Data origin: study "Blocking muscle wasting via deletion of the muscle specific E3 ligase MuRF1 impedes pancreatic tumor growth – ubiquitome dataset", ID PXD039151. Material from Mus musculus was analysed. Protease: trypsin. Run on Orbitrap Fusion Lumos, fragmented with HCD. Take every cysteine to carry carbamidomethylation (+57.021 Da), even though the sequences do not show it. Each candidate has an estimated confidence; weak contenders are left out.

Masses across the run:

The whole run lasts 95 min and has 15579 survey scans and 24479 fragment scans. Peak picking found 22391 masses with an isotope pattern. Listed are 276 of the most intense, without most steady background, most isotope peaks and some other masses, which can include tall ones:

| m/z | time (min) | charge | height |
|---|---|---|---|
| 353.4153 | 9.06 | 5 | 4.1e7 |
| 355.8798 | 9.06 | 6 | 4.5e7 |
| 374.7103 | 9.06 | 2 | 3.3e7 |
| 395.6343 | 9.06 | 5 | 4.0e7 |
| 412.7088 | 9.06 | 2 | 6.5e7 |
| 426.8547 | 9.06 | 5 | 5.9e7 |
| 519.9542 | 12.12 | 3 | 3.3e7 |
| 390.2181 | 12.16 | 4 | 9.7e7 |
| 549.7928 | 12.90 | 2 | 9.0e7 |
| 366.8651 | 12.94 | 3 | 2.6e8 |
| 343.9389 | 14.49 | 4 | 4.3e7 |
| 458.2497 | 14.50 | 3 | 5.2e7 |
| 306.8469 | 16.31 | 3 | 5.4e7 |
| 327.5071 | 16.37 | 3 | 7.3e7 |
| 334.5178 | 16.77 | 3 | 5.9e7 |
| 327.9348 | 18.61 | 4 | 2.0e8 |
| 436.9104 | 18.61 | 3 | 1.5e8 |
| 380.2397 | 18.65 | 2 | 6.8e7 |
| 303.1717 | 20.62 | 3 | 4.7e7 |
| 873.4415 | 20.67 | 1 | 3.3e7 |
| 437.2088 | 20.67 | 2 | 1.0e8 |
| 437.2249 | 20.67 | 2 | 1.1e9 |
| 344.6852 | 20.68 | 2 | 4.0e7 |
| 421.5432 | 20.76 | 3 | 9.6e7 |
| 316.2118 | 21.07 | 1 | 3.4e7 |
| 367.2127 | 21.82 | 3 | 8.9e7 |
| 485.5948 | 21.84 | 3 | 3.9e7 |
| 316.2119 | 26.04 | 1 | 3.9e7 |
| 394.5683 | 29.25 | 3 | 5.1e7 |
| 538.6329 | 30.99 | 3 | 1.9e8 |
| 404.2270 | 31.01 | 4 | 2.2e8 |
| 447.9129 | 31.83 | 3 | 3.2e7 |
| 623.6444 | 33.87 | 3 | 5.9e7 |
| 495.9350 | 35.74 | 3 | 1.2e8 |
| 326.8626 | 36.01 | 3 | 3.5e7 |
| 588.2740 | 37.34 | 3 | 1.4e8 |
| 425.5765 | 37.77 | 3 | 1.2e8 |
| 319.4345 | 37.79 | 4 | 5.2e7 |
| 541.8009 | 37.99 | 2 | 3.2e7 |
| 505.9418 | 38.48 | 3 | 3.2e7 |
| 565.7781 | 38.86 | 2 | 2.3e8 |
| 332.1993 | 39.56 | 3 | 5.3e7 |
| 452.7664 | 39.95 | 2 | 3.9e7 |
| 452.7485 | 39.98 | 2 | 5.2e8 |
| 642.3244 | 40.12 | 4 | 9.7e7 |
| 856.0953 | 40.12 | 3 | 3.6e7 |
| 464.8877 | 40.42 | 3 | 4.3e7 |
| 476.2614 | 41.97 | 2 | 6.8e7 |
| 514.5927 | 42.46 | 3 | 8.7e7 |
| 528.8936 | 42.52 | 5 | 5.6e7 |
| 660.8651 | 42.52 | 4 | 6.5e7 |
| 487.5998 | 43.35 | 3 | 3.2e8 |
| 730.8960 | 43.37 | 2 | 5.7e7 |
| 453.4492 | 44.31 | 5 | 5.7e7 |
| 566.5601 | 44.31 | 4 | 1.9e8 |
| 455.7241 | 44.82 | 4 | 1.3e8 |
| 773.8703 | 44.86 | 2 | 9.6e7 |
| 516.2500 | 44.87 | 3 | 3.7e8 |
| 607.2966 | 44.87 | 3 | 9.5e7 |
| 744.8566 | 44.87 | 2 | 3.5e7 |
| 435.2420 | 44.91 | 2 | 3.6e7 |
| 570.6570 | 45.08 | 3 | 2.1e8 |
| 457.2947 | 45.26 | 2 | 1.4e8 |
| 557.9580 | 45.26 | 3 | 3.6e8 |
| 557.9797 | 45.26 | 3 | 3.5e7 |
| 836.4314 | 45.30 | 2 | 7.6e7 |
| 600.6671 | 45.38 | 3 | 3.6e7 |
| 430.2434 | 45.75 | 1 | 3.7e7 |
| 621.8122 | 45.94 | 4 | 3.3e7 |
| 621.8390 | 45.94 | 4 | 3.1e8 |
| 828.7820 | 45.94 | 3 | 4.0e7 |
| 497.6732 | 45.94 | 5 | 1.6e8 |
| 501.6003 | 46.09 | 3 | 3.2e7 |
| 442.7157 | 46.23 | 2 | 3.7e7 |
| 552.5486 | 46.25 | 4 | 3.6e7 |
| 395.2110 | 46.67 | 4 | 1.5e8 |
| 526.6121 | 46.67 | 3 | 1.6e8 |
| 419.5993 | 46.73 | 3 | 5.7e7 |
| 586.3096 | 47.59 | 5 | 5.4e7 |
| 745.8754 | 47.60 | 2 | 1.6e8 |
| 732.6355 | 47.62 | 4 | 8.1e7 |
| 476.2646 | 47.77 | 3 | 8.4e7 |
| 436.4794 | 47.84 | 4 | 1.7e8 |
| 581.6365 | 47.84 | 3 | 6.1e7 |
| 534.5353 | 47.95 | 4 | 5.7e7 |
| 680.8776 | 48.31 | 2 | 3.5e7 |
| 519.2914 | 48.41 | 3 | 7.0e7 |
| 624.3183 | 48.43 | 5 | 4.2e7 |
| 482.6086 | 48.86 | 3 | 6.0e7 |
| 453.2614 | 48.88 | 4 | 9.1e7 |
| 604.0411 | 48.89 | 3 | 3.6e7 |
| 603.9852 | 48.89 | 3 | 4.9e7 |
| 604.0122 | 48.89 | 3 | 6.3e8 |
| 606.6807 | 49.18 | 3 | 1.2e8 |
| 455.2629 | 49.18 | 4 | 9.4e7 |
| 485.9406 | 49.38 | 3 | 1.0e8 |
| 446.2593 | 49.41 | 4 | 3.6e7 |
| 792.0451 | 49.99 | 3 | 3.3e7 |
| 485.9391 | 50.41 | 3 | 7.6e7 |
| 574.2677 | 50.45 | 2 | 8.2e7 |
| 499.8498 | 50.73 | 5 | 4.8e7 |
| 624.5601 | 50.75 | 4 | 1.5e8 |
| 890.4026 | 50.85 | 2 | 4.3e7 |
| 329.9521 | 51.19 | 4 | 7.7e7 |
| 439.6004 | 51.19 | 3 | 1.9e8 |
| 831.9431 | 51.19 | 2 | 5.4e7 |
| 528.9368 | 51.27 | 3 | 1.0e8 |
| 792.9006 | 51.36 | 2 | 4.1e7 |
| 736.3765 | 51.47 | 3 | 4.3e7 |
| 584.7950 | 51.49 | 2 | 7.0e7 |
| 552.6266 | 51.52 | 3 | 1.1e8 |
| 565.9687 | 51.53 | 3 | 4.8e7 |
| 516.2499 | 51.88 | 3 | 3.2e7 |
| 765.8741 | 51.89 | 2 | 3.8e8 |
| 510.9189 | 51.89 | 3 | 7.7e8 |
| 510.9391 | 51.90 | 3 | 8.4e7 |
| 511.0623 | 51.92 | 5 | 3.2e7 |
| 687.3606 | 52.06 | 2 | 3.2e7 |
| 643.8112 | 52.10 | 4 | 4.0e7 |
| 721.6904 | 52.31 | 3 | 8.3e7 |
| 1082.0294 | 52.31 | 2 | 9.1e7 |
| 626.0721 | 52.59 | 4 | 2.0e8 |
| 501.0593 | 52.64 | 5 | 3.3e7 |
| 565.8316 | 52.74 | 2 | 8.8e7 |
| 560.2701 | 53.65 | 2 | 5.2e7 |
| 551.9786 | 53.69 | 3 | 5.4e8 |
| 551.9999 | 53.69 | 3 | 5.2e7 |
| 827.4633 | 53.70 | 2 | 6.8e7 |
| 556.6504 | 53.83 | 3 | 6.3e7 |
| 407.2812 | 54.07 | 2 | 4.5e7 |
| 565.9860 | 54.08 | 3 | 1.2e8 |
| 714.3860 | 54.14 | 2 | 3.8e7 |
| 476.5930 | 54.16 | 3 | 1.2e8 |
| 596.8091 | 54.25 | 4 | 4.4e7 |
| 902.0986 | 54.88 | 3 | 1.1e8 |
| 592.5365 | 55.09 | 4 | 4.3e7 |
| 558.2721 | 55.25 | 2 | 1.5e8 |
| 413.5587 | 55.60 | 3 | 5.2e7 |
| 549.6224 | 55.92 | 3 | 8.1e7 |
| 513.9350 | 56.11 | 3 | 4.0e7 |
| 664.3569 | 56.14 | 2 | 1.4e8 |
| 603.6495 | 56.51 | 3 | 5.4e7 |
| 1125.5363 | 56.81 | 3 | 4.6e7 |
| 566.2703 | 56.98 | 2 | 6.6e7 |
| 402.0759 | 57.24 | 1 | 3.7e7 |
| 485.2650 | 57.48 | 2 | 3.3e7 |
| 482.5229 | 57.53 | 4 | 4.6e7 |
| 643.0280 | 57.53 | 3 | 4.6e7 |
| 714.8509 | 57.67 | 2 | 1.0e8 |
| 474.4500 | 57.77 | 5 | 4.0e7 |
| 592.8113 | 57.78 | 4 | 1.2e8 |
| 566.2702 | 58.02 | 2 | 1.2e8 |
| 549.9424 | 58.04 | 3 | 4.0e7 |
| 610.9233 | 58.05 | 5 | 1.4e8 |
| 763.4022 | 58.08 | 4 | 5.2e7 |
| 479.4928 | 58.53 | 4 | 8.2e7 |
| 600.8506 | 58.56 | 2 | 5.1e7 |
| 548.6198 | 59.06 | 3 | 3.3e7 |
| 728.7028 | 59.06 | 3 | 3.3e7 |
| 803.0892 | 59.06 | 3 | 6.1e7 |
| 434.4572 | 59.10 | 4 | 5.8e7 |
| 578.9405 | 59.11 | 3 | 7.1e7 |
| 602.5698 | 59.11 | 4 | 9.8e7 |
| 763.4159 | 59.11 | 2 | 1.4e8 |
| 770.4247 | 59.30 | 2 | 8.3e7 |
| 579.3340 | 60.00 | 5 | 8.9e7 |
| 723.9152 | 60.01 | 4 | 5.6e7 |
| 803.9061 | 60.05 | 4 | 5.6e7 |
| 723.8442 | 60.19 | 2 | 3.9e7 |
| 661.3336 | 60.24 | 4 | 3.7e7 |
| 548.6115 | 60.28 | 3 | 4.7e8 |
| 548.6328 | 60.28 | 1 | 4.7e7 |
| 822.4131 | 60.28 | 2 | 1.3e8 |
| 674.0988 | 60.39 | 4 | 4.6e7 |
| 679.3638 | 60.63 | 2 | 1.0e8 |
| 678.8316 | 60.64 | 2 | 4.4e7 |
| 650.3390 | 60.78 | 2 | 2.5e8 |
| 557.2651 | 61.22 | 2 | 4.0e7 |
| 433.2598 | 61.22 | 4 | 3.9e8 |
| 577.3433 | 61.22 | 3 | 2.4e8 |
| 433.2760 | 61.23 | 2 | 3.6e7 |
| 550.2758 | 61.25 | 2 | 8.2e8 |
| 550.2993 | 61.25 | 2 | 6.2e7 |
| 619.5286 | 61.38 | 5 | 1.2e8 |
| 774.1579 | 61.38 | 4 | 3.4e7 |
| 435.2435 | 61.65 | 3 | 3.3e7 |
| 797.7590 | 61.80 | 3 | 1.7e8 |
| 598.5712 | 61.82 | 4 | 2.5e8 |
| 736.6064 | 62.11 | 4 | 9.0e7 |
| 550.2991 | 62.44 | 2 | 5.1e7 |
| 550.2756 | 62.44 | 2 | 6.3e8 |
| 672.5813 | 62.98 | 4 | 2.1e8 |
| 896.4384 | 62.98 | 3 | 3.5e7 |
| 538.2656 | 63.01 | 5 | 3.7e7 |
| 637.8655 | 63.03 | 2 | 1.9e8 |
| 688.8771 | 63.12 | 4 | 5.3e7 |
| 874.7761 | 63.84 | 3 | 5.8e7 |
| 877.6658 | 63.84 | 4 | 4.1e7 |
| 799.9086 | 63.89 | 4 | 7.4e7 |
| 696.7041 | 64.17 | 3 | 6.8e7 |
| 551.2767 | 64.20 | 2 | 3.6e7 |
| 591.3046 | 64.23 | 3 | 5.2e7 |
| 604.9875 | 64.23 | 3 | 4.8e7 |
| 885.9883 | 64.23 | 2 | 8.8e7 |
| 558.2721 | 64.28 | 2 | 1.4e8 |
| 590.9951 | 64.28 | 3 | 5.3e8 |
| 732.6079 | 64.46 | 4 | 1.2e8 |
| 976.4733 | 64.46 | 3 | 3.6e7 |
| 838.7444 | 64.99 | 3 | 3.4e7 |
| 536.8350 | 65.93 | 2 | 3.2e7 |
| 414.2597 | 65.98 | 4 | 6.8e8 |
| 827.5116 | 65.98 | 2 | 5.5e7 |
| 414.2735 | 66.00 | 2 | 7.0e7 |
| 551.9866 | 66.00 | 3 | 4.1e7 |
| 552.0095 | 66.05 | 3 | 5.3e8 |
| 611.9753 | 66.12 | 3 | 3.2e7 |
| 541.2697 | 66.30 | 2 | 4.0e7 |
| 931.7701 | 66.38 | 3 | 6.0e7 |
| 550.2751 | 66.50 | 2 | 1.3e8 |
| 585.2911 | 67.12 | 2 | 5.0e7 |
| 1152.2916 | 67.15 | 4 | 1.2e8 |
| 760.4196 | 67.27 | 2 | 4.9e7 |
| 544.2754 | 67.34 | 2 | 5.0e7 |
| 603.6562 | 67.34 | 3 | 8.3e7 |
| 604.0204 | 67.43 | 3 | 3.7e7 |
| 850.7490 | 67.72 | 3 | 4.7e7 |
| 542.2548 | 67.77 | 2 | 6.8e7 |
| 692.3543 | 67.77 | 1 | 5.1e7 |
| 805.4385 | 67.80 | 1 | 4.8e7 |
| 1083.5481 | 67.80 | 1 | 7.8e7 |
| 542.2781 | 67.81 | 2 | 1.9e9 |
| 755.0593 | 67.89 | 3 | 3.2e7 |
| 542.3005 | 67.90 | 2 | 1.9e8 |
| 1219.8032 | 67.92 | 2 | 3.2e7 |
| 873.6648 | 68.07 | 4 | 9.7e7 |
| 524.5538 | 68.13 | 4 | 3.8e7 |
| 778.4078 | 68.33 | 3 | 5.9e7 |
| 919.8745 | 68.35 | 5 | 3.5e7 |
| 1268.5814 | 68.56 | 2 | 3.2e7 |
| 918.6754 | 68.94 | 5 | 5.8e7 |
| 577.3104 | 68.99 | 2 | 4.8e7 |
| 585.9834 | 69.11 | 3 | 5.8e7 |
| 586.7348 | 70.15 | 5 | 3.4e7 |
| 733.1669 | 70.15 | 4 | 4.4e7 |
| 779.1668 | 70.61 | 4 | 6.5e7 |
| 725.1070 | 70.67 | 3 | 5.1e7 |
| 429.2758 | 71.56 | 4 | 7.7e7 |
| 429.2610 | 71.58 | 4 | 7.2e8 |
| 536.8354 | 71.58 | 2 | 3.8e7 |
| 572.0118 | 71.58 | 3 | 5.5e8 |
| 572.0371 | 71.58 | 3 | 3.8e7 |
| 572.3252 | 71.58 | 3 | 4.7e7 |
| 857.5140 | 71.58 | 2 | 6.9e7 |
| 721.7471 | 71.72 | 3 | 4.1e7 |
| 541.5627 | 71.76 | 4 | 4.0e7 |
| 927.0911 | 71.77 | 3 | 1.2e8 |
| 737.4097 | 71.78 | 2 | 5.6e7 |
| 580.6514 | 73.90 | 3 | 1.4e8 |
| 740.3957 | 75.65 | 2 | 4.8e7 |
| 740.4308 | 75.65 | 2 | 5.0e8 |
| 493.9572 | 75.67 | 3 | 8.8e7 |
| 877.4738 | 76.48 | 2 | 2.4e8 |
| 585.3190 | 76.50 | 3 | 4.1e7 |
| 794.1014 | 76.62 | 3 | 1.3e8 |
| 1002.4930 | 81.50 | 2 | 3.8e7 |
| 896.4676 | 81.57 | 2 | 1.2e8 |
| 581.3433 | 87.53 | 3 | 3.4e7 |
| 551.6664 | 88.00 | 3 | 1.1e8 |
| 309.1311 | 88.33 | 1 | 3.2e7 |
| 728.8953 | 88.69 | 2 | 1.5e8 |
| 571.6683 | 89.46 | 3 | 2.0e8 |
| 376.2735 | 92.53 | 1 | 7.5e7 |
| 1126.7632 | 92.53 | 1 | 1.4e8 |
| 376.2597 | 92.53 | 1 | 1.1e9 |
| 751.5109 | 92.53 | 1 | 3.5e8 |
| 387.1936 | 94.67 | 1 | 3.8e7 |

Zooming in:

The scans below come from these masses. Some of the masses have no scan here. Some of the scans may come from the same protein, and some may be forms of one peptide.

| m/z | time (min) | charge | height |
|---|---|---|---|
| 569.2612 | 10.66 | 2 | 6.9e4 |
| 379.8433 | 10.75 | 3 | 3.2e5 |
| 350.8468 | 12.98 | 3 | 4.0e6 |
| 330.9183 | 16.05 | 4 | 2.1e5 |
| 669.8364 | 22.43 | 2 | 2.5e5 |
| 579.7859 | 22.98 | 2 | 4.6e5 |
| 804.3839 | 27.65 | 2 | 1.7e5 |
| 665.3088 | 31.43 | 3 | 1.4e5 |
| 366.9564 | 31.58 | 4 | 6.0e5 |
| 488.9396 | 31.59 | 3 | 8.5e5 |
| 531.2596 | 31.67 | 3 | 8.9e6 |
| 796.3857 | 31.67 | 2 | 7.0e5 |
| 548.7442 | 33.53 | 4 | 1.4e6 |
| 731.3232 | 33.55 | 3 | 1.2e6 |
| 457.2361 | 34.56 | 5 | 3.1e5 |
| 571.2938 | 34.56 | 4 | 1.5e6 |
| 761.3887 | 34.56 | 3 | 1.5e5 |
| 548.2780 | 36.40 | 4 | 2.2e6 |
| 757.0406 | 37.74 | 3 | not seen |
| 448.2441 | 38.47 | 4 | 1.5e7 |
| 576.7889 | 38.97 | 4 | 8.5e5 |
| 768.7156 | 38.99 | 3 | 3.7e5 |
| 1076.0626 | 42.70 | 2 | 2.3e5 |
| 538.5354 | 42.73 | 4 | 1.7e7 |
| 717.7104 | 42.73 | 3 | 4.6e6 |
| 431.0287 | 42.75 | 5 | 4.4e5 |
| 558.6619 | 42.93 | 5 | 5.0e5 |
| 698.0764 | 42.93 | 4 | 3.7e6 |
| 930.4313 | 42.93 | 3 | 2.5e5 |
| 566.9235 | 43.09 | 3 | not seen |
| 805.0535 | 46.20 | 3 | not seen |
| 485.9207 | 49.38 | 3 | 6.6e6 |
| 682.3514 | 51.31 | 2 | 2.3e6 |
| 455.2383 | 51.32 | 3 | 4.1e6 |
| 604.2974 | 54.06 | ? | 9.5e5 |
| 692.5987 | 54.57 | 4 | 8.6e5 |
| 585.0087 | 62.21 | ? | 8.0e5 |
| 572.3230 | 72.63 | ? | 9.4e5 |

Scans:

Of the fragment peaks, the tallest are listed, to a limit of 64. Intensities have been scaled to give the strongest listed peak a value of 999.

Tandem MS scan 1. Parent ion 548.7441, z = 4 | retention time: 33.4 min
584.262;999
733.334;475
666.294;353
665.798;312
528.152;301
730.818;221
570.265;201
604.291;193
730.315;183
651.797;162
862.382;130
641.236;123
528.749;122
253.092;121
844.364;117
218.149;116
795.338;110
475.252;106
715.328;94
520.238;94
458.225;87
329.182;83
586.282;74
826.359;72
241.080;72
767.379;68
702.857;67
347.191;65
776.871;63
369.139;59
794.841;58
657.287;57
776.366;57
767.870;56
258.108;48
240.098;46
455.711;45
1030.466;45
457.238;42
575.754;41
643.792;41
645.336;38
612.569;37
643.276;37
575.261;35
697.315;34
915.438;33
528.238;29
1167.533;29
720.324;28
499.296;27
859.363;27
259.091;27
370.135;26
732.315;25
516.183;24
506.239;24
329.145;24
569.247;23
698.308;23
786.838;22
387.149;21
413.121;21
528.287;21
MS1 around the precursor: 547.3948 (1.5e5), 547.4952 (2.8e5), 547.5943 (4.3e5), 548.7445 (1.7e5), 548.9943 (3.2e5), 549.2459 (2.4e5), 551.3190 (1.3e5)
Leading candidate: HDCDLLREQYEEEQEAK (prob. 0.99)
Peak identities:
- y2, 218.149
- y3, 347.191
- y4, 475.252
- y5, 604.291
- y6, 733.334
- y7, 862.382
- y12 2+, 776.366
- b2, 253.092
- b3, 413.121
- b4, 528.152
- b5, 641.236
- b7 2+, 455.711
- b8 2+, 520.238
- b9, 1167.533
- b9 2+, 584.262
- b10 2+, 665.798
- b11 2+, 730.315
- b12 2+, 794.841
- b13 2+, 859.363
- y3-H2O, 329.182
- y4-H2O, 457.238
- y4-NH3, 458.225
- y5-H2O, 586.282
- y6-H2O, 715.328
- y7-H2O, 844.364
- b9-H2O 2+, 575.261
- b9-NH3 2+, 575.754
- b10-NH3 2+, 657.287
- EQ-H2O internal, 240.098
- EE-H2O internal, 241.080
- EQ internal, 258.108
- EE internal, 259.091
- QEA internal, 329.145
- EEQ-H2O internal, 369.139
- EEQ internal, 387.149
- b10 2+ 13C, 666.294
- b11 2+ 13C, 730.818
- y12 2+ 13C, 776.871
- b12 2+ 13C, 795.338

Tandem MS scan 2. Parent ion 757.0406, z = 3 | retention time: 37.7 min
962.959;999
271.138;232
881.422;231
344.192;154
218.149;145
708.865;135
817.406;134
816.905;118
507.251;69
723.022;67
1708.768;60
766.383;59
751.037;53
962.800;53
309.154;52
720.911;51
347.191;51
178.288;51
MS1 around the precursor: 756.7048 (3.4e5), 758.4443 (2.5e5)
Leading candidate: TK[+114.0429]YETDAIQRTEELEEAK with an M+1 precursor (prob. 0.90)
Peak identities:
- y2, 218.149
- y3, 347.191
- y12 2+, 708.865
- y13 2+, 766.383
- y14 2+, 816.905
- y15 2+, 881.422
- y16 2+, 962.959
- y17 3+, 723.022
- b2, 344.192
- b3, 507.251
- parent-NH3 3+, 751.037
- y14 2+ 13C, 817.406

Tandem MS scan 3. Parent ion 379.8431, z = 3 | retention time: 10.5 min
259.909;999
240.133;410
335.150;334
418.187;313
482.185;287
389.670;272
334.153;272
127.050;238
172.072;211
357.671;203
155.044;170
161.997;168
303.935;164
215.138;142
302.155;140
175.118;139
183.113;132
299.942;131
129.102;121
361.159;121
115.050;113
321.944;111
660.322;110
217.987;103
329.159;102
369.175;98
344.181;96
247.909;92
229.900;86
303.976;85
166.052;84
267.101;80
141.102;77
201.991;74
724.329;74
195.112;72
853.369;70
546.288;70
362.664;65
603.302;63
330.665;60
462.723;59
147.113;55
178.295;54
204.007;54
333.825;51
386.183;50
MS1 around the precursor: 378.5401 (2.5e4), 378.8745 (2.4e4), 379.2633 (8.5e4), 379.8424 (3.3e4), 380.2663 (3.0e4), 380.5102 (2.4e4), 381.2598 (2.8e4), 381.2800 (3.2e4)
Leading candidate: GNLEK[+114.0429]M[+15.9949]CR (prob. 0.99)
Peak identities:
- y1, 175.118
- y2, 335.150
- y3, 482.185
- y4, 724.329
- y4 2+, 362.664
- y5, 853.369
- b2, 172.072
- y4-CH4SO, 660.322
- y4-CH4SO 2+, 330.665
- y5-H2O 2+, 418.187
- b2-NH3, 155.044

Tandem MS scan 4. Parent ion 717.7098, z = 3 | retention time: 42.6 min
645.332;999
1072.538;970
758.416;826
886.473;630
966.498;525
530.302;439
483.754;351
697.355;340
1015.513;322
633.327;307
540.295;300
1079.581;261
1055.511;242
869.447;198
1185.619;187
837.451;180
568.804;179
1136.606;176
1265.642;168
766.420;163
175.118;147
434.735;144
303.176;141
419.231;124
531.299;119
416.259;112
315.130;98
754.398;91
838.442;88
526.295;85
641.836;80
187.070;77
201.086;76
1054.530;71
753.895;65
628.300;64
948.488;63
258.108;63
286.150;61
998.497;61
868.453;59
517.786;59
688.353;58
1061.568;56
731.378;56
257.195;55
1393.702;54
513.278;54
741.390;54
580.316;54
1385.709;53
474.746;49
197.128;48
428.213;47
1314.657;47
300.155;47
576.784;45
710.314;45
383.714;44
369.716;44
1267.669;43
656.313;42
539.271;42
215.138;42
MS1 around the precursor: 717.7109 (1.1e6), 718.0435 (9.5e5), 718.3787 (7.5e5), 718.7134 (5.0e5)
Leading candidate: KKHADSVAELGEQIDNLQR (prob. 0.99)
Peak identities:
- y1, 175.118
- y2, 303.176
- y3, 416.259
- y4, 530.302
- y5, 645.332
- y6, 758.416
- y7, 886.473
- y8, 1015.513
- y9, 1072.538
- y10, 1185.619
- y11, 1314.657
- y12, 1385.709
- b2, 257.195
- b5, 580.316
- b7, 766.420
- b7 2+, 383.714
- b8, 837.451
- b8 2+, 419.231
- b9, 966.498
- b9 2+, 483.754
- b10, 1079.581
- b10 2+, 540.295
- b11, 1136.606
- b11 2+, 568.804
- b12, 1265.642
- b12 2+, 633.327
- b13, 1393.702
- b13 2+, 697.355
- b14 2+, 753.895
- y2-NH3, 286.150
- y4-NH3, 513.278
- y5-NH3, 628.300
- y6-NH3, 741.390
- y7-H2O, 868.453
- y7-NH3, 869.447
- y7-H2O 2+, 434.735
- y8-NH3, 998.497
- y9-H2O, 1054.530
- y9-NH3, 1055.511
- b9-H2O, 948.488
- b9-H2O 2+, 474.746
- b10-H2O, 1061.568
- b13-H2O 2+, 688.353
- AD internal, 187.070
- AE internal, 201.086
- EQ internal, 258.108
- VAE internal, 300.155
- GEQ internal, 315.130
- LGEQ internal, 428.213
- b14 2+ 13C, 754.398

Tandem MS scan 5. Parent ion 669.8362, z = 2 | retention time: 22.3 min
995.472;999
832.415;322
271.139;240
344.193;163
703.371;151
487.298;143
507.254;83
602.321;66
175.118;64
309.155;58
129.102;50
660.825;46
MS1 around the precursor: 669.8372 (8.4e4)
Leading candidate: TK[+114.0429]YETDAIQR (prob. 0.99)
Peak identities:
- y1, 175.118
- y4, 487.298
- y5, 602.321
- y6, 703.371
- y7, 832.415
- y8, 995.472
- b2, 344.193
- b3, 507.254
- parent-H2O 2+, 660.825

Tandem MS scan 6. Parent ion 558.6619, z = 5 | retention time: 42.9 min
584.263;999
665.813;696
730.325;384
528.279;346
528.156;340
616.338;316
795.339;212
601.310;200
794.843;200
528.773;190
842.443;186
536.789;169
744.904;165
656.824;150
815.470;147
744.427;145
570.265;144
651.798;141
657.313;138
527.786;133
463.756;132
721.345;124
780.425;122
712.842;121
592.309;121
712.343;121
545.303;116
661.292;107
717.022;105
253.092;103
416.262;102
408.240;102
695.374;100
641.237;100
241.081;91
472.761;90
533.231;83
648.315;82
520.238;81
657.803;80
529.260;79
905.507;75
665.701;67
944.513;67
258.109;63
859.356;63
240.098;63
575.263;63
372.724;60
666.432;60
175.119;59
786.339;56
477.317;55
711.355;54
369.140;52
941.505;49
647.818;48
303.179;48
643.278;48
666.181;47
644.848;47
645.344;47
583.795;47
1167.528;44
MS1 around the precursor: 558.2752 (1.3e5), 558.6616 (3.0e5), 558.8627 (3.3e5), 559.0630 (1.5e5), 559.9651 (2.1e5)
Against scan 1, the neutral mass is about 597.33 Da heavier. Shared peaks include scan 1's b4, b5, b8 2+, b9, b9 2+, b11 2+, b12 2+ and b13 2+. Moved by the same mass: scan 1's y2 to 815.470 (y7 here), y3 to 944.513 (y8 here).
Leading candidate: HDCDLLREQYEEEQEAKAELQR (prob. 0.99)
Peak identities:
- y1, 175.119
- y2, 303.179
- y3, 416.262
- y4, 545.303
- y5, 616.338
- y6, 744.427
- y6 2+, 372.724
- y7, 815.470
- y7 2+, 408.240
- y8, 944.513
- y8 2+, 472.761
- y9 2+, 536.789
- y10 2+, 601.310
- y17 3+, 717.022
- b2, 253.092
- b4, 528.156
- b5, 641.237
- b8 2+, 520.238
- b9, 1167.528
- b9 2+, 584.263
- b11 2+, 730.325
- b12 2+, 794.843
- b13 2+, 859.356
- y4-NH3, 528.279
- y8-H2O 2+, 463.756
- y9-H2O 2+, 527.786
- y10-H2O 2+, 592.309
- y11-H2O 2+, 656.824
- y11-NH3 2+, 657.313
- y12-H2O 2+, 721.345
- b9-H2O 2+, 575.263
- b12-NH3 2+, 786.339
- EQ-H2O internal, 240.098
- EQ internal, 258.109
- b12 2+ 13C, 795.339
Looks chimeric with: HILIYSDVAQEDGGR (3+, m/z 558.28): b4 477.317, y5 533.231, y6 661.292, b7 842.443, b8 941.505

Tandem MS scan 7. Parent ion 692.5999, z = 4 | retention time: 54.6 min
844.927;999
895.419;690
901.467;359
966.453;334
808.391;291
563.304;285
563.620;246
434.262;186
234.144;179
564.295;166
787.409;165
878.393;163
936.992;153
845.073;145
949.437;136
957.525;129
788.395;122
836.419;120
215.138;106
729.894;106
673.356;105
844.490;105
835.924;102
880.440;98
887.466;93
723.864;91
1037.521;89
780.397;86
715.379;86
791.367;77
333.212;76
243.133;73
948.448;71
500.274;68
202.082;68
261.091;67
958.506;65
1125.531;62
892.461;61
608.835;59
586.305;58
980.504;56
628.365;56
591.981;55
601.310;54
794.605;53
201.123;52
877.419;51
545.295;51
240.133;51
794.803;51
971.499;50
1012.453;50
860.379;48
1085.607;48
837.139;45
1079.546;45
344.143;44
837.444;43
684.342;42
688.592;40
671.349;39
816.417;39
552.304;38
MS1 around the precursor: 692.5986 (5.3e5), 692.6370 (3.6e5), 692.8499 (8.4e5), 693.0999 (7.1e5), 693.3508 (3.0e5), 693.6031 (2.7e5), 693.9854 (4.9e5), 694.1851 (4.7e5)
Leading candidate: LEKEKSELKMEIDDLASNMETVSK (prob. 0.99)
Peak identities:
- y2, 234.144
- y3, 333.212
- y4, 434.262
- y5, 563.304
- y7, 808.391
- y8, 895.419
- y9, 966.453
- y10, 1079.546
- b2, 243.133
- b4, 500.274
- b5, 628.365
- b8, 957.525
- b9, 1085.607
- b10 2+, 608.835
- b11 2+, 673.356
- b12 2+, 729.894
- b13 2+, 787.409
- b14 2+, 844.927
- b14 3+, 563.620
- b15 2+, 901.467
- b15 3+, 601.310
- b16 2+, 936.992
- b17 2+, 980.504
- b18 2+, 1037.521
- y5-H2O, 545.295
- y7-NH3, 791.367
- y8-H2O, 877.419
- y8-NH3, 878.393
- y9-H2O, 948.448
- y9-NH3, 949.437
- b14-H2O 2+, 835.924
- b14-NH3 2+, 836.419
- b15-H2O 2+, 892.461
- b17-H2O 2+, 971.499
- a2, 215.138
- TV internal, 201.123
- SN internal, 202.082
- ME internal, 261.091
- IDD internal, 344.143

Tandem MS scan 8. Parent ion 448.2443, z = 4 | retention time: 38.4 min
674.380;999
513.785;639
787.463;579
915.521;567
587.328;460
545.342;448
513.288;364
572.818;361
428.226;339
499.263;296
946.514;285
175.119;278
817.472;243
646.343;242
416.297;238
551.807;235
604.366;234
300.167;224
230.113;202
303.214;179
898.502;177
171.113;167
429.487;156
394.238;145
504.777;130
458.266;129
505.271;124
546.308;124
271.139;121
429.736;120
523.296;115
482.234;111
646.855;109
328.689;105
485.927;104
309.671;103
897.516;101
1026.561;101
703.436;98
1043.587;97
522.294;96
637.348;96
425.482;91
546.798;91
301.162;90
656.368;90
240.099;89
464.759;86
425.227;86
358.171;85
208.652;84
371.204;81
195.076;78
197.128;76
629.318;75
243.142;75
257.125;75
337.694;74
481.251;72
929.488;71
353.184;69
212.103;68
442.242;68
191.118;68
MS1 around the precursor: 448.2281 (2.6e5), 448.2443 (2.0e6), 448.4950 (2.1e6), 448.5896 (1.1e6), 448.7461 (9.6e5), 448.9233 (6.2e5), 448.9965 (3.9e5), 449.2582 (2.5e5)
Leading candidate: GK[+114.0429]QAFTQQIEELKR (prob. 0.99)
Peak identities:
- y1, 175.119
- y2, 303.214
- y3, 416.297
- y3 2+, 208.652
- y4, 545.342
- y5, 674.380
- y5 2+, 337.694
- y6, 787.463
- y6 2+, 394.238
- y7, 915.521
- y7 2+, 458.266
- y8, 1043.587
- y8 2+, 522.294
- y9 2+, 572.818
- b2, 300.167
- b3, 428.226
- b4, 499.263
- y5-H2O, 656.368
- y5-H2O 2+, 328.689
- y7-H2O, 897.516
- y7-NH3, 898.502
- y8-NH3, 1026.561
- y8-H2O 2+, 513.288
- y8-NH3 2+, 513.785
- y10-H2O 2+, 637.348
- b4-H2O, 481.251
- b4-NH3, 482.234
- TQ-H2O internal, 212.103
- TQ internal, 230.113
- QQ internal, 257.125
- TQQ internal, 358.171
- K[+114.0429]Q internal, 371.204
- K[+114.0429]QA internal, 442.242
Looks chimeric with: GLAGVENVSELKK (3+, m/z 448.59): b2 171.113, y5 604.366, y6 703.436, y7 817.472, y8 946.514

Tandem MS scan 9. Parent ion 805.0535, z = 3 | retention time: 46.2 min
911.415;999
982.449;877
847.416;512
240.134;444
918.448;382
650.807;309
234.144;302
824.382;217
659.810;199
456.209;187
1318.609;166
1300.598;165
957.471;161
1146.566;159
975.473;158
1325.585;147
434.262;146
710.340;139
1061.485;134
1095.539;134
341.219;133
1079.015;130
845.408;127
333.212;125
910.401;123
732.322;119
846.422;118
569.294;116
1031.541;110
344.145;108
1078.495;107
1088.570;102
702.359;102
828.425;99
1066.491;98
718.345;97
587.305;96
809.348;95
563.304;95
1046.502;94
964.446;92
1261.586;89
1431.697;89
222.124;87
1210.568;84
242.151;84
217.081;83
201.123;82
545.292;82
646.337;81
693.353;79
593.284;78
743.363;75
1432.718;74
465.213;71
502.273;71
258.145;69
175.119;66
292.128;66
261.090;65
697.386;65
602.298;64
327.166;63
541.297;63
Compared with scan 7, this peptide measures about 354.23 Da lighter. Shared peaks include scan 7's y2, y3, y4 and y5.
Leading candidate: EKSELKMEIDDLASNM[+15.9949]ETVSK (prob. 0.99)
Peak identities:
- y2, 234.144
- y3, 333.212
- y4, 434.262
- y5, 563.304
- y6, 710.340
- y7, 824.382
- y8, 911.415
- y8 2+, 456.209
- y9, 982.449
- y10, 1095.539
- y11, 1210.568
- y12, 1325.585
- y19 2+, 1078.495
- b2, 258.145
- b5, 587.305
- b7, 846.422
- b8, 975.473
- b9, 1088.570
- b10 2+, 602.298
- b11, 1318.609
- b11 2+, 659.810
- b12, 1431.697
- y5-H2O, 545.292
- y6-CH4SO, 646.337
- y8-CH4SO, 847.416
- y9-CH4SO, 918.448
- y9-H2O, 964.446
- y10-CH4SO, 1031.541
- y11-CH4SO, 1146.566
- y12-CH4SO, 1261.586
- y19-CH4SO 2+, 1046.502
- b2-H2O, 240.134
- b3-H2O, 327.166
- b5-H2O, 569.294
- b6-H2O, 697.386
- b7-H2O, 828.425
- b8-H2O, 957.471
- b10-H2O 2+, 593.284
- b11-H2O, 1300.598
- b11-H2O 2+, 650.807
- b13-NH3 2+, 743.363
- TV internal, 201.123
- SE internal, 217.081
- ME internal, 261.090
- IDD internal, 344.145

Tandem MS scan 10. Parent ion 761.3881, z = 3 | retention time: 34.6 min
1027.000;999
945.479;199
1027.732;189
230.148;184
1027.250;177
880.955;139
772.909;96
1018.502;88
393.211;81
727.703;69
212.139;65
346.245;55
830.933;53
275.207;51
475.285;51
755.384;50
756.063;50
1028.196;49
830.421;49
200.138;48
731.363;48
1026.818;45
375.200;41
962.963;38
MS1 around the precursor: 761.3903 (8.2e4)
Leading candidate: TKYETDAIQRTEELEEAKK (prob. 0.90)
Peak identities:
- y2, 275.207
- y3, 346.245
- y4, 475.285
- y13 2+, 772.909
- y14 2+, 830.421
- y15 2+, 880.955
- y16 2+, 945.479
- y17 2+, 1027.000
- y18 3+, 727.703
- b2, 230.148
- b3, 393.211
- y17-NH3 2+, 1018.502
- b2-H2O, 212.139
- b3-H2O, 375.200
- parent-H2O 3+, 755.384
- AK internal, 200.138

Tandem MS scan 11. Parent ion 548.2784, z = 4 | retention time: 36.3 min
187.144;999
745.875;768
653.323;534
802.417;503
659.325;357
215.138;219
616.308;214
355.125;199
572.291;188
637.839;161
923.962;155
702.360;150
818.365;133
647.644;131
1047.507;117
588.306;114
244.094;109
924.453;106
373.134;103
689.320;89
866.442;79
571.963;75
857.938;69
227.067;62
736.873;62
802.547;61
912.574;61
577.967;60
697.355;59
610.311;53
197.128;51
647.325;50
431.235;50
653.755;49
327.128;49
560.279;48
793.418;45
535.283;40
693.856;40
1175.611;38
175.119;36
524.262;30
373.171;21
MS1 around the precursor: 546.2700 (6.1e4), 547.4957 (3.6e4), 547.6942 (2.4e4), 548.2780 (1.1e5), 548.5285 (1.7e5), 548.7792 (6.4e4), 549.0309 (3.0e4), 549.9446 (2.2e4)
Leading candidate: TLEDQLSEVKTKEEEQQR (prob. 0.99)
Peak identities:
- y1, 175.119
- y3, 431.235
- y4, 560.279
- y5, 689.320
- y6, 818.365
- y8, 1047.507
- y8 2+, 524.262
- y9, 1175.611
- y9 2+, 588.306
- y10 2+, 637.839
- y11 2+, 702.360
- y12 2+, 745.875
- y13 2+, 802.417
- y13 3+, 535.283
- y14 2+, 866.442
- y14 3+, 577.967
- y15 2+, 923.962
- y15 3+, 616.308
- y16 3+, 659.325
- b2, 215.138
- b10 2+, 572.291
- y11-NH3 2+, 693.856
- y12-H2O 2+, 736.873
- y13-H2O 2+, 793.418
- y14-NH3 2+, 857.938
- b2-H2O, 197.128
- a2, 187.144
- DQ internal, 244.094
- EDQ-H2O internal, 355.125
- EDQ internal, 373.134

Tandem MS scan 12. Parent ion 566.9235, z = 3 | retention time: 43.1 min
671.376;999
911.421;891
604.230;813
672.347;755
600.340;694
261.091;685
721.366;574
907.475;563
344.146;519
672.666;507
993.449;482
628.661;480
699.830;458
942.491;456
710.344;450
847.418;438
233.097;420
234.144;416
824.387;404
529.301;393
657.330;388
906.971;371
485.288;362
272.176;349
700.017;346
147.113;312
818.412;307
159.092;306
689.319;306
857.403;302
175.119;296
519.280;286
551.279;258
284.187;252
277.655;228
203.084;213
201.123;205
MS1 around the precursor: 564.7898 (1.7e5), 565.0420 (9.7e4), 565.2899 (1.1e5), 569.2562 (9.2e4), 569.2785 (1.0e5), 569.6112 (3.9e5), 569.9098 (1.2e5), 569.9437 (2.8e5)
Against scan 9, the neutral mass is about 714.39 Da lighter. The peaks in common include that scan's y2, y6, y7 and y8. Shifted by that mass: that scan's b8 to 261.091 (b2 here), b11 to 604.230 (b5 here).
Leading candidate: MEIDDLASNM[+15.9949]ETVSK (prob. 0.99)
Peak identities:
- y1, 147.113
- y2, 234.144
- y6, 710.344
- y7, 824.387
- y8, 911.421
- b2, 261.091
- b5, 604.230
- y8-CH4SO, 847.418
- a2, 233.097
- IDD internal, 344.146
Looks chimeric with: KAITDAAM[+15.9949]MAEELKKEQDTSAHLER (5+, m/z 567.28): y1 175.119, b5 529.301, b6 600.340, b7 671.376, b8 818.412

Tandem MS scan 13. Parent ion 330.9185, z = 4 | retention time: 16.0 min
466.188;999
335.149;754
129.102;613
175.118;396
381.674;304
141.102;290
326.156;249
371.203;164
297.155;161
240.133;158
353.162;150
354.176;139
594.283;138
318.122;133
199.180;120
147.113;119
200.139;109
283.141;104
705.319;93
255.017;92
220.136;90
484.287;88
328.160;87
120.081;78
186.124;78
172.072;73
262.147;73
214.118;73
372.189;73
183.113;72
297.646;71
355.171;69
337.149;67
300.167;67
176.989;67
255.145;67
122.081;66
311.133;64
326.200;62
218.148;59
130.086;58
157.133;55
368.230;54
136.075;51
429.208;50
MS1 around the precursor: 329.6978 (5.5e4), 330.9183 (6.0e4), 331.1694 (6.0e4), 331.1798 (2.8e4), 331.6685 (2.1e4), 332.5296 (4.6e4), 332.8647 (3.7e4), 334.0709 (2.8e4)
Leading candidate: AKGNLEK[+114.0429]MCR (prob. 0.65); alternatively AK[+114.0429]GNLEKMCR (prob. 0.30)
Peak identities under the best match:
- y1, 175.118
- y2, 335.149
- y3, 466.188
- b2, 200.139
- b4, 371.203
- b5, 484.287
- y2-NH3, 318.122
- b2-NH3, 183.113
- b3-NH3, 240.133
- b4-NH3, 354.176
- GN internal, 172.072
- KG internal, 186.124
- KGN internal, 300.167
- EK[+114.0429] internal, 372.189

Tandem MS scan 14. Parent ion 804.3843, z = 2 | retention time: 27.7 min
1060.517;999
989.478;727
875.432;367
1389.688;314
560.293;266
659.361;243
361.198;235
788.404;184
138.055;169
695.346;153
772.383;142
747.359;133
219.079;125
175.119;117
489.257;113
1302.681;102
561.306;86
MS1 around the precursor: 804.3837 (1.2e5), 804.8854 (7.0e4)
Leading candidate: AM[+15.9949]SK[+114.0429]ANSEVAQWR (prob. 0.99)
Peak identities:
- y1, 175.119
- y2, 361.198
- y3, 489.257
- y4, 560.293
- y5, 659.361
- y6, 788.404
- y7, 875.432
- y8, 989.478
- y9, 1060.517
- y11, 1389.688
- y11 2+, 695.346
- b2, 219.079
- parent-CH4SO 2+, 772.383

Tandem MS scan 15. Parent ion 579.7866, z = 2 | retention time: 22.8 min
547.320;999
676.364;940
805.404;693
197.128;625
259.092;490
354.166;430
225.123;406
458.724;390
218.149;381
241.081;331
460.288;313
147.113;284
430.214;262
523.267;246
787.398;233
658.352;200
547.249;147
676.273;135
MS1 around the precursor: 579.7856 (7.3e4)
Leading candidate: [-17.0265]-QLEEESK[+114.0429]AK (prob. 0.98)
Peak identities:
- y1, 147.113
- y2, 218.149
- y3, 460.288
- y4, 547.320
- y5, 676.364
- y6, 805.404
- b2, 225.123
- b3, 354.166
- y5-H2O, 658.352
- y6-H2O, 787.398
- y7-H2O 2+, 458.724
- a2, 197.128
- EE-H2O internal, 241.081
- EE internal, 259.092

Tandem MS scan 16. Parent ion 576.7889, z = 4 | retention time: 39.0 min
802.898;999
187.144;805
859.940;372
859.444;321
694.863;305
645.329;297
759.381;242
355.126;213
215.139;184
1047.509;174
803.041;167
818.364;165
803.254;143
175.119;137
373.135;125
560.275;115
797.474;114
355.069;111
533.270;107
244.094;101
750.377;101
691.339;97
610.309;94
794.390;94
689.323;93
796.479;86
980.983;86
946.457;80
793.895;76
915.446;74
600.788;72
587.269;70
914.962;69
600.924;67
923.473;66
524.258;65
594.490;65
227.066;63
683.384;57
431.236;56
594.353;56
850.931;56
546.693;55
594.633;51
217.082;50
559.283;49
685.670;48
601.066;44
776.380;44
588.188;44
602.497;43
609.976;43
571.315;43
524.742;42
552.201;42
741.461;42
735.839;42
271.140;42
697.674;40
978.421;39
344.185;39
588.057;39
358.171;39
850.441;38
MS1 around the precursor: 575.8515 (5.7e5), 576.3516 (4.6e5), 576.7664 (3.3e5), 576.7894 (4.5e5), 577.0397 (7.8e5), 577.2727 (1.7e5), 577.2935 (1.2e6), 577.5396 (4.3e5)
Compared with scan 11, this peptide measures about 114.04 Da heavier. The peaks in common include that scan's b2, y1, y3, y4, y5, y6, y8 and y8 2+. Moved by the same mass, divided by the ion's charge: scan 11's y9 2+ to 645.329, y10 2+ to 694.863, y11 2+ to 759.381, y12 2+ to 802.898, y13 2+ to 859.444.
Leading candidate: TLEDQLSEVK[+114.0429]TKEEEQQR (prob. 0.99)
Peak identities:
- y1, 175.119
- y3, 431.236
- y4, 560.275
- y5, 689.323
- y6, 818.364
- y7, 946.457
- y8, 1047.509
- y8 2+, 524.258
- y9 2+, 645.329
- y10 2+, 694.863
- y11 2+, 759.381
- y12 2+, 802.898
- y13 2+, 859.444
- y14 2+, 923.473
- y15 2+, 980.983
- b2, 215.139
- b3, 344.185
- b5, 587.269
- y11-H2O 2+, 750.377
- y12-H2O 2+, 793.895
- y12-NH3 2+, 794.390
- y13-H2O 2+, 850.441
- y13-NH3 2+, 850.931
- y14-NH3 2+, 914.962
- a2, 187.144
- SE internal, 217.082
- DQ internal, 244.094
- EDQ-H2O internal, 355.126
- EDQ internal, 373.135
- y13 2+ 13C, 859.940

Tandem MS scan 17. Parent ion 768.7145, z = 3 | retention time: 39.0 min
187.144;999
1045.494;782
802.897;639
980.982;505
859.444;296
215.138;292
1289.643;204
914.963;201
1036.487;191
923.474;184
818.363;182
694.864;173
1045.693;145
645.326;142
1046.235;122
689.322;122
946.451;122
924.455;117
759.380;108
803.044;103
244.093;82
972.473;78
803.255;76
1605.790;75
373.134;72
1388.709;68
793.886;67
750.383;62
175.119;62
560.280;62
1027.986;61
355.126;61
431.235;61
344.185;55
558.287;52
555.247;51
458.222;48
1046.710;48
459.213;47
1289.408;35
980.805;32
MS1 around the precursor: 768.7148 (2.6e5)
Same neutral mass as scan 16, at another charge and at about the same time. Recurring here: that scan's y7, y9 2+, y10 2+, y11 2+, y12 2+, y13 2+, y14 2+ and y15 2+.
Leading candidate: TLEDQLSEVK[+114.0429]TKEEEQQR (prob. 0.95)
Peak identities:
- y1, 175.119
- y3, 431.235
- y4, 560.280
- y5, 689.322
- y6, 818.363
- y7, 946.451
- y9, 1289.643
- y9 2+, 645.326
- y10, 1388.709
- y10 2+, 694.864
- y11 2+, 759.380
- y12 2+, 802.897
- y13 2+, 859.444
- y14 2+, 923.474
- y15 2+, 980.982
- y16 2+, 1045.494
- b2, 215.138
- b3, 344.185
- b4, 459.213
- y11-H2O 2+, 750.383
- y12-H2O 2+, 793.886
- y14-NH3 2+, 914.963
- y15-NH3 2+, 972.473
- y16-H2O 2+, 1036.487
- a2, 187.144
- DQ internal, 244.093
- EDQ-H2O internal, 355.126
- EDQ internal, 373.134
- QLSE internal, 458.222
- SEVK[+114.0429] internal, 558.287

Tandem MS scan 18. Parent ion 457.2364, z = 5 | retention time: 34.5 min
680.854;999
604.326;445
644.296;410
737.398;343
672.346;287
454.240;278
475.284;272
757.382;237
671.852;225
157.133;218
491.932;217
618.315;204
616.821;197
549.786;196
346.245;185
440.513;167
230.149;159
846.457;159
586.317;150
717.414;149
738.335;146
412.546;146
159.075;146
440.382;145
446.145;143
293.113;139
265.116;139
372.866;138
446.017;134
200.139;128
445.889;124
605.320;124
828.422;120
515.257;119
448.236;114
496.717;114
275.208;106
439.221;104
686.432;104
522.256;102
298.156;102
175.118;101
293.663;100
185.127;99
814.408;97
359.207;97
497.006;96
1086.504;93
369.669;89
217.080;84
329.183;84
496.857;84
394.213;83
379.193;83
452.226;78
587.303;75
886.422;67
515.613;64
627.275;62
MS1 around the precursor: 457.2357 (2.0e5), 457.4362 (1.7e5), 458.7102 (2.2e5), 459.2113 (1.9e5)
Same neutral mass as scan 10, in a different charge state and at about the same time. Recurring here: scan 10's b2, y2, y3 and y4.
Leading candidate: TKYETDAIQRTEELEEAKK (prob. 0.99)
Peak identities:
- y2, 275.208
- y3, 346.245
- y4, 475.284
- y5, 604.326
- y6, 717.414
- y6 2+, 359.207
- y7, 846.457
- y10 2+, 616.821
- y11 2+, 680.854
- y11 3+, 454.240
- y12 2+, 737.398
- y12 3+, 491.932
- y13 3+, 515.613
- b2, 230.149
- b4, 522.256
- b6, 738.335
- b6 2+, 369.669
- y5-H2O, 586.317
- y5-NH3, 587.303
- y5-H2O 2+, 293.663
- y11-H2O 2+, 671.852
- y11-NH3 2+, 672.346
- AI-CO internal, 157.133
- AI internal, 185.127
- AK internal, 200.139
- TD internal, 217.080
- YE-CO internal, 265.116
- YE internal, 293.113
- EAK internal, 329.183
- QRTE internal, 515.257

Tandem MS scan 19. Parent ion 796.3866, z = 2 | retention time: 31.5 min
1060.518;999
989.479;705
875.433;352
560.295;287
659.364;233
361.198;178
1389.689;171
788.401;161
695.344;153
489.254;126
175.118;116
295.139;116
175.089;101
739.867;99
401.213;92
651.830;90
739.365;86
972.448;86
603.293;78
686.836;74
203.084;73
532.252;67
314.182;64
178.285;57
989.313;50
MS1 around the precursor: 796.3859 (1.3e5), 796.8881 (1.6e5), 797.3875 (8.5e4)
Relative to scan 14, the neutral mass is about 16.00 Da lighter. Shared peaks include scan 14's y4, y5, y6, y7, y8, y9, y11 and y11 2+. Shifted by that mass: scan 14's b2 to 203.084.
Leading candidate: AMSK[+114.0429]ANSEVAQWR (prob. 0.99)
Peak identities:
- y1, 175.118
- y2, 361.198
- y3, 489.254
- y4, 560.295
- y5, 659.364
- y6, 788.401
- y7, 875.433
- y8, 989.479
- y9, 1060.518
- y10 2+, 651.830
- y11, 1389.689
- y11 2+, 695.344
- b2, 203.084
- b4, 532.252
- b5, 603.293
- y8-NH3, 972.448
- y11-NH3 2+, 686.836
- a2, 175.089
- K[+114.0429]A internal, 314.182
- SK[+114.0429]A internal, 401.213

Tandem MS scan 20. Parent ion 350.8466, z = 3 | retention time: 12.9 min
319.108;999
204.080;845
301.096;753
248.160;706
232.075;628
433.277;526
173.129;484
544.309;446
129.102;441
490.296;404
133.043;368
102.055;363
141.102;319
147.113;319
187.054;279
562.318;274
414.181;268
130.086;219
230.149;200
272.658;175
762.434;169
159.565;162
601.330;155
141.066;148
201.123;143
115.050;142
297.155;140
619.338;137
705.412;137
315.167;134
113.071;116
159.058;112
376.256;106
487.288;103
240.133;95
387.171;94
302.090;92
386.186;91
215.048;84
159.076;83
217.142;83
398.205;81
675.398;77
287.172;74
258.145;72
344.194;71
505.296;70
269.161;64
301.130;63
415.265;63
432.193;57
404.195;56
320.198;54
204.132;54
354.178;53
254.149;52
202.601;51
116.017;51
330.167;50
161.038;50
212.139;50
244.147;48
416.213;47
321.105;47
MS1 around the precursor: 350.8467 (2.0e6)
Leading candidate: CASLEK[+114.0429]TK (prob. 0.99)
Peak identities:
- y1, 147.113
- y2, 248.160
- y3, 490.296
- y4, 619.338
- b2, 232.075
- b3, 319.108
- b4, 432.193
- y1-H2O, 129.102
- y1-NH3, 130.086
- y2-H2O, 230.149
- y4-H2O, 601.330
- b3-H2O, 301.096
- b4-H2O, 414.181
- a1, 133.043
- a2, 204.080
- a4, 404.195
- AS-H2O internal, 141.066
- AS internal, 159.076
- SL-CO internal, 173.129
- SL internal, 201.123
- SLE internal, 330.167
- K[+114.0429]T internal, 344.194
- imm. E, 102.055

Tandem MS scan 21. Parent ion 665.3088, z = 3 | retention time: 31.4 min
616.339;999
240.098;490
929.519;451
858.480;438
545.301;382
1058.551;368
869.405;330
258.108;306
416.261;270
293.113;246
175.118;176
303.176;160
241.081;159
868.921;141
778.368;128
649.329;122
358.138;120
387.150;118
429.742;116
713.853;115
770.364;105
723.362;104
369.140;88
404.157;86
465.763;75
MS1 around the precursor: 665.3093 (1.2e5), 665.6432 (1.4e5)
Compared with scan 6, this peptide measures about 795.37 Da lighter. Shared peaks include that scan's y1, y2, y3, y4 and y5.
Leading candidate: EQYEEEQEAK[+114.0429]AELQR (prob. 0.98)
Peak identities:
- y1, 175.118
- y2, 303.176
- y3, 416.261
- y4, 545.301
- y5, 616.339
- y6, 858.480
- y6 2+, 429.742
- y7, 929.519
- y8, 1058.551
- b2, 258.108
- y10-H2O 2+, 649.329
- y11-H2O 2+, 713.853
- y12-H2O 2+, 778.368
- b2-H2O, 240.098
- b2-NH3, 241.081
- YE internal, 293.113
- EEQ-H2O internal, 369.140
- EEQ internal, 387.150

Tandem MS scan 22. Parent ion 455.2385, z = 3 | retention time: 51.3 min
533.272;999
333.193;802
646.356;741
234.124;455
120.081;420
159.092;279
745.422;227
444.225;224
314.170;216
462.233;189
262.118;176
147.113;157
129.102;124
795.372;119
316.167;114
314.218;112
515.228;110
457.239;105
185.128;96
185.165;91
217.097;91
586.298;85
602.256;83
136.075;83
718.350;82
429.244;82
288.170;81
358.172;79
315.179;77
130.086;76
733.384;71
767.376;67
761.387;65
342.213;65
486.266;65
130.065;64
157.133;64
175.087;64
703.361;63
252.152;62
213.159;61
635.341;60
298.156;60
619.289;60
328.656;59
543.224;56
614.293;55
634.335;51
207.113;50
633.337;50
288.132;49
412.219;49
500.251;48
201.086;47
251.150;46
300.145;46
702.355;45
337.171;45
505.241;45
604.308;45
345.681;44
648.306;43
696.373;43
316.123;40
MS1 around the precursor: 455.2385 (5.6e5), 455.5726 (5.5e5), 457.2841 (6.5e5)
Leading candidate: NFDK[+114.0429]VLAEWK (prob. 0.99)
Peak identities:
- y1, 147.113
- y2, 333.193
- y3, 462.233
- y4, 533.272
- y5, 646.356
- y6, 745.422
- b2, 262.118
- b4, 619.289
- b5, 718.350
- y1-H2O, 129.102
- y1-NH3, 130.086
- y2-H2O, 315.179
- y2-NH3, 316.167
- y3-H2O, 444.225
- b4-NH3, 602.256
- a2, 234.124
- LA-CO internal, 157.133
- LA internal, 185.128
- VL-CO internal, 185.165
- AE internal, 201.086
- VL internal, 213.159
- LAE internal, 314.170
- K[+114.0429]V-CO internal, 314.218
- K[+114.0429]V internal, 342.213
- DK[+114.0429] internal, 358.172
- DK[+114.0429]V internal, 457.239
- LAEW internal, 500.251
- FDK[+114.0429] internal, 505.241
- FDK[+114.0429]V internal, 604.308
- imm. F, 120.081
- imm. W, 159.092

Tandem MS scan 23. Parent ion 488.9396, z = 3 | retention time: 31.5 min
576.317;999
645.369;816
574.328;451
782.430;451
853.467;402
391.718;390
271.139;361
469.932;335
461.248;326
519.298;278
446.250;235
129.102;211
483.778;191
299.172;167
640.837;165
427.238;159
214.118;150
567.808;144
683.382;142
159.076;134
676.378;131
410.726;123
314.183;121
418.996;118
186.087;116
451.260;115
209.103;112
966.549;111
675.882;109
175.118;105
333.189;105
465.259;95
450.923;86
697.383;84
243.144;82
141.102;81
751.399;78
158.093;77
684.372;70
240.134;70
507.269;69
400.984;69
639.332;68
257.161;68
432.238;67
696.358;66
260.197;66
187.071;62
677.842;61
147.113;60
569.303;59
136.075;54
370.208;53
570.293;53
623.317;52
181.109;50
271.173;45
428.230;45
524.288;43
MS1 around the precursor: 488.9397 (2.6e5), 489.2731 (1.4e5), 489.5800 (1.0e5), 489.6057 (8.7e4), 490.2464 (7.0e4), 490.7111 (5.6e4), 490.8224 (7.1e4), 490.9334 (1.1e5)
Leading candidate: AK[+114.0429]NALAHALQSAR (prob. 0.99)
Peak identities:
- y1, 175.118
- y3, 333.189
- y4, 461.248
- y5, 574.328
- y6, 645.369
- y7, 782.430
- y7 2+, 391.718
- y8, 853.467
- y8 2+, 427.238
- y9, 966.549
- y9 2+, 483.778
- y10 2+, 519.298
- y11 2+, 576.317
- y12 2+, 697.383
- y12 3+, 465.259
- b2, 314.183
- b3, 428.230
- b6, 683.382
- b7 2+, 410.726
- b8 2+, 446.250
- y1-NH3, 158.093
- y11-NH3 2+, 567.808
- SA internal, 159.076
- AH-CO internal, 181.109
- NA internal, 186.087
- AH internal, 209.103
- NAL internal, 299.172
- NALA internal, 370.208

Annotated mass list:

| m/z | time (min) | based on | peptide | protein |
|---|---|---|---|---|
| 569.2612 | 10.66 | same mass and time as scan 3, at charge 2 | GNLEK[+114.0429]M[+15.9949]CR | Myh4 (or a close relative) |
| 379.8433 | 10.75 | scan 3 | GNLEK[+114.0429]M[+15.9949]CR | Myh4 (or a close relative) |
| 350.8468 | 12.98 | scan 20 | CASLEK[+114.0429]TK | Myh4 (or a close relative) |
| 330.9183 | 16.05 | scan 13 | AKGNLEK[+114.0429]MCR (site uncertain) | Myh4 (or a close relative) |
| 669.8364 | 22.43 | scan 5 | TK[+114.0429]YETDAIQR | Myh4 (or a close relative) |
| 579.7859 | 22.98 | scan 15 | [-17.0265]-QLEEESK[+114.0429]AK | Myh4 (or a close relative) |
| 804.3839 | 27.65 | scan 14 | AM[+15.9949]SK[+114.0429]ANSEVAQWR | Myh4 (or a close relative) |
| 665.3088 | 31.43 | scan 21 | EQYEEEQEAK[+114.0429]AELQR | Myh4 (or a close relative) |
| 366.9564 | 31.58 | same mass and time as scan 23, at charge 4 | AK[+114.0429]NALAHALQSAR | Myh4 (or a close relative) |
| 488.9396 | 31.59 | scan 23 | AK[+114.0429]NALAHALQSAR | Myh4 (or a close relative) |
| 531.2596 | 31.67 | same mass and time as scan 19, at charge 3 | AMSK[+114.0429]ANSEVAQWR | Myh4 (or a close relative) |
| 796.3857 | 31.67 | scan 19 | AMSK[+114.0429]ANSEVAQWR | Myh4 (or a close relative) |
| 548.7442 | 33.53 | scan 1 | HDCDLLREQYEEEQEAK | Myh4 (or a close relative) |
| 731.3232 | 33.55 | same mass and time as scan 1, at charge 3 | HDCDLLREQYEEEQEAK | Myh4 (or a close relative) |
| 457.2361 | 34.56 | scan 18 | TKYETDAIQRTEELEEAKK | Myh4 (or a close relative) |
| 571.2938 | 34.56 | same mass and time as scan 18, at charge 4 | TKYETDAIQRTEELEEAKK | Myh4 (or a close relative) |
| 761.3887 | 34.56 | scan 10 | TKYETDAIQRTEELEEAKK | Myh4 (or a close relative) |
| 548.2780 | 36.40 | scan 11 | TLEDQLSEVKTKEEEQQR | Myh4 |
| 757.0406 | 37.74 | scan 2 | TK[+114.0429]YETDAIQRTEELEEAK with an M+1 precursor | Myh4 (or a close relative) |
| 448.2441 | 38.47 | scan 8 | GK[+114.0429]QAFTQQIEELKR | Myh4 (or a close relative) |
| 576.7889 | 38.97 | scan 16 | TLEDQLSEVK[+114.0429]TKEEEQQR | Myh4 |
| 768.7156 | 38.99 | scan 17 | TLEDQLSEVK[+114.0429]TKEEEQQR | Myh4 |
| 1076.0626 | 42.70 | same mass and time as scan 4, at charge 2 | KKHADSVAELGEQIDNLQR | Myh4 (or a close relative) |
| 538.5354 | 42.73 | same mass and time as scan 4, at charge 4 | KKHADSVAELGEQIDNLQR | Myh4 (or a close relative) |
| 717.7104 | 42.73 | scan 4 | KKHADSVAELGEQIDNLQR | Myh4 (or a close relative) |
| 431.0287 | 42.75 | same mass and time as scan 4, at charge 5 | KKHADSVAELGEQIDNLQR | Myh4 (or a close relative) |
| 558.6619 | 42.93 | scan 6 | HDCDLLREQYEEEQEAKAELQR | Myh4 (or a close relative) |
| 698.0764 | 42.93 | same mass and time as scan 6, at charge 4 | HDCDLLREQYEEEQEAKAELQR | Myh4 (or a close relative) |
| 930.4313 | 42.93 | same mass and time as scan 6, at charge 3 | HDCDLLREQYEEEQEAKAELQR | Myh4 (or a close relative) |
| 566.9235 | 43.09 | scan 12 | MEIDDLASNM[+15.9949]ETVSK | Myh4 |
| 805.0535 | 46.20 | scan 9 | EKSELKMEIDDLASNM[+15.9949]ETVSK | Myh4 |
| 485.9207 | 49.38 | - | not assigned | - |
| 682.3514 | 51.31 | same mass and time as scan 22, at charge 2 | NFDK[+114.0429]VLAEWK | Myh4 (or a close relative) |
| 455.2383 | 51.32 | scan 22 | NFDK[+114.0429]VLAEWK | Myh4 (or a close relative) |
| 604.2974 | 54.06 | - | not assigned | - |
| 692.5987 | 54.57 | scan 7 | LEKEKSELKMEIDDLASNMETVSK | Myh4 |
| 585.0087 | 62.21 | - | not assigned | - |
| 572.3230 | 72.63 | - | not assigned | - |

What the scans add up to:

- Scans 1, 2, 3, 4, 5, 6, 7, 8, 9, 10, 11, 12, 13, 14, 15, 16, 17, 18, 19, 20, 21, 22 and 23: 19 peptides of Myosin-4 (Myh4, Q5SX39). These scans cover residues 1198-1216, 1221-1272, 1308-1395, 1415-1422 and 1452-1461 of its 1939 residues. 15 of the peptides could also come from a close relative.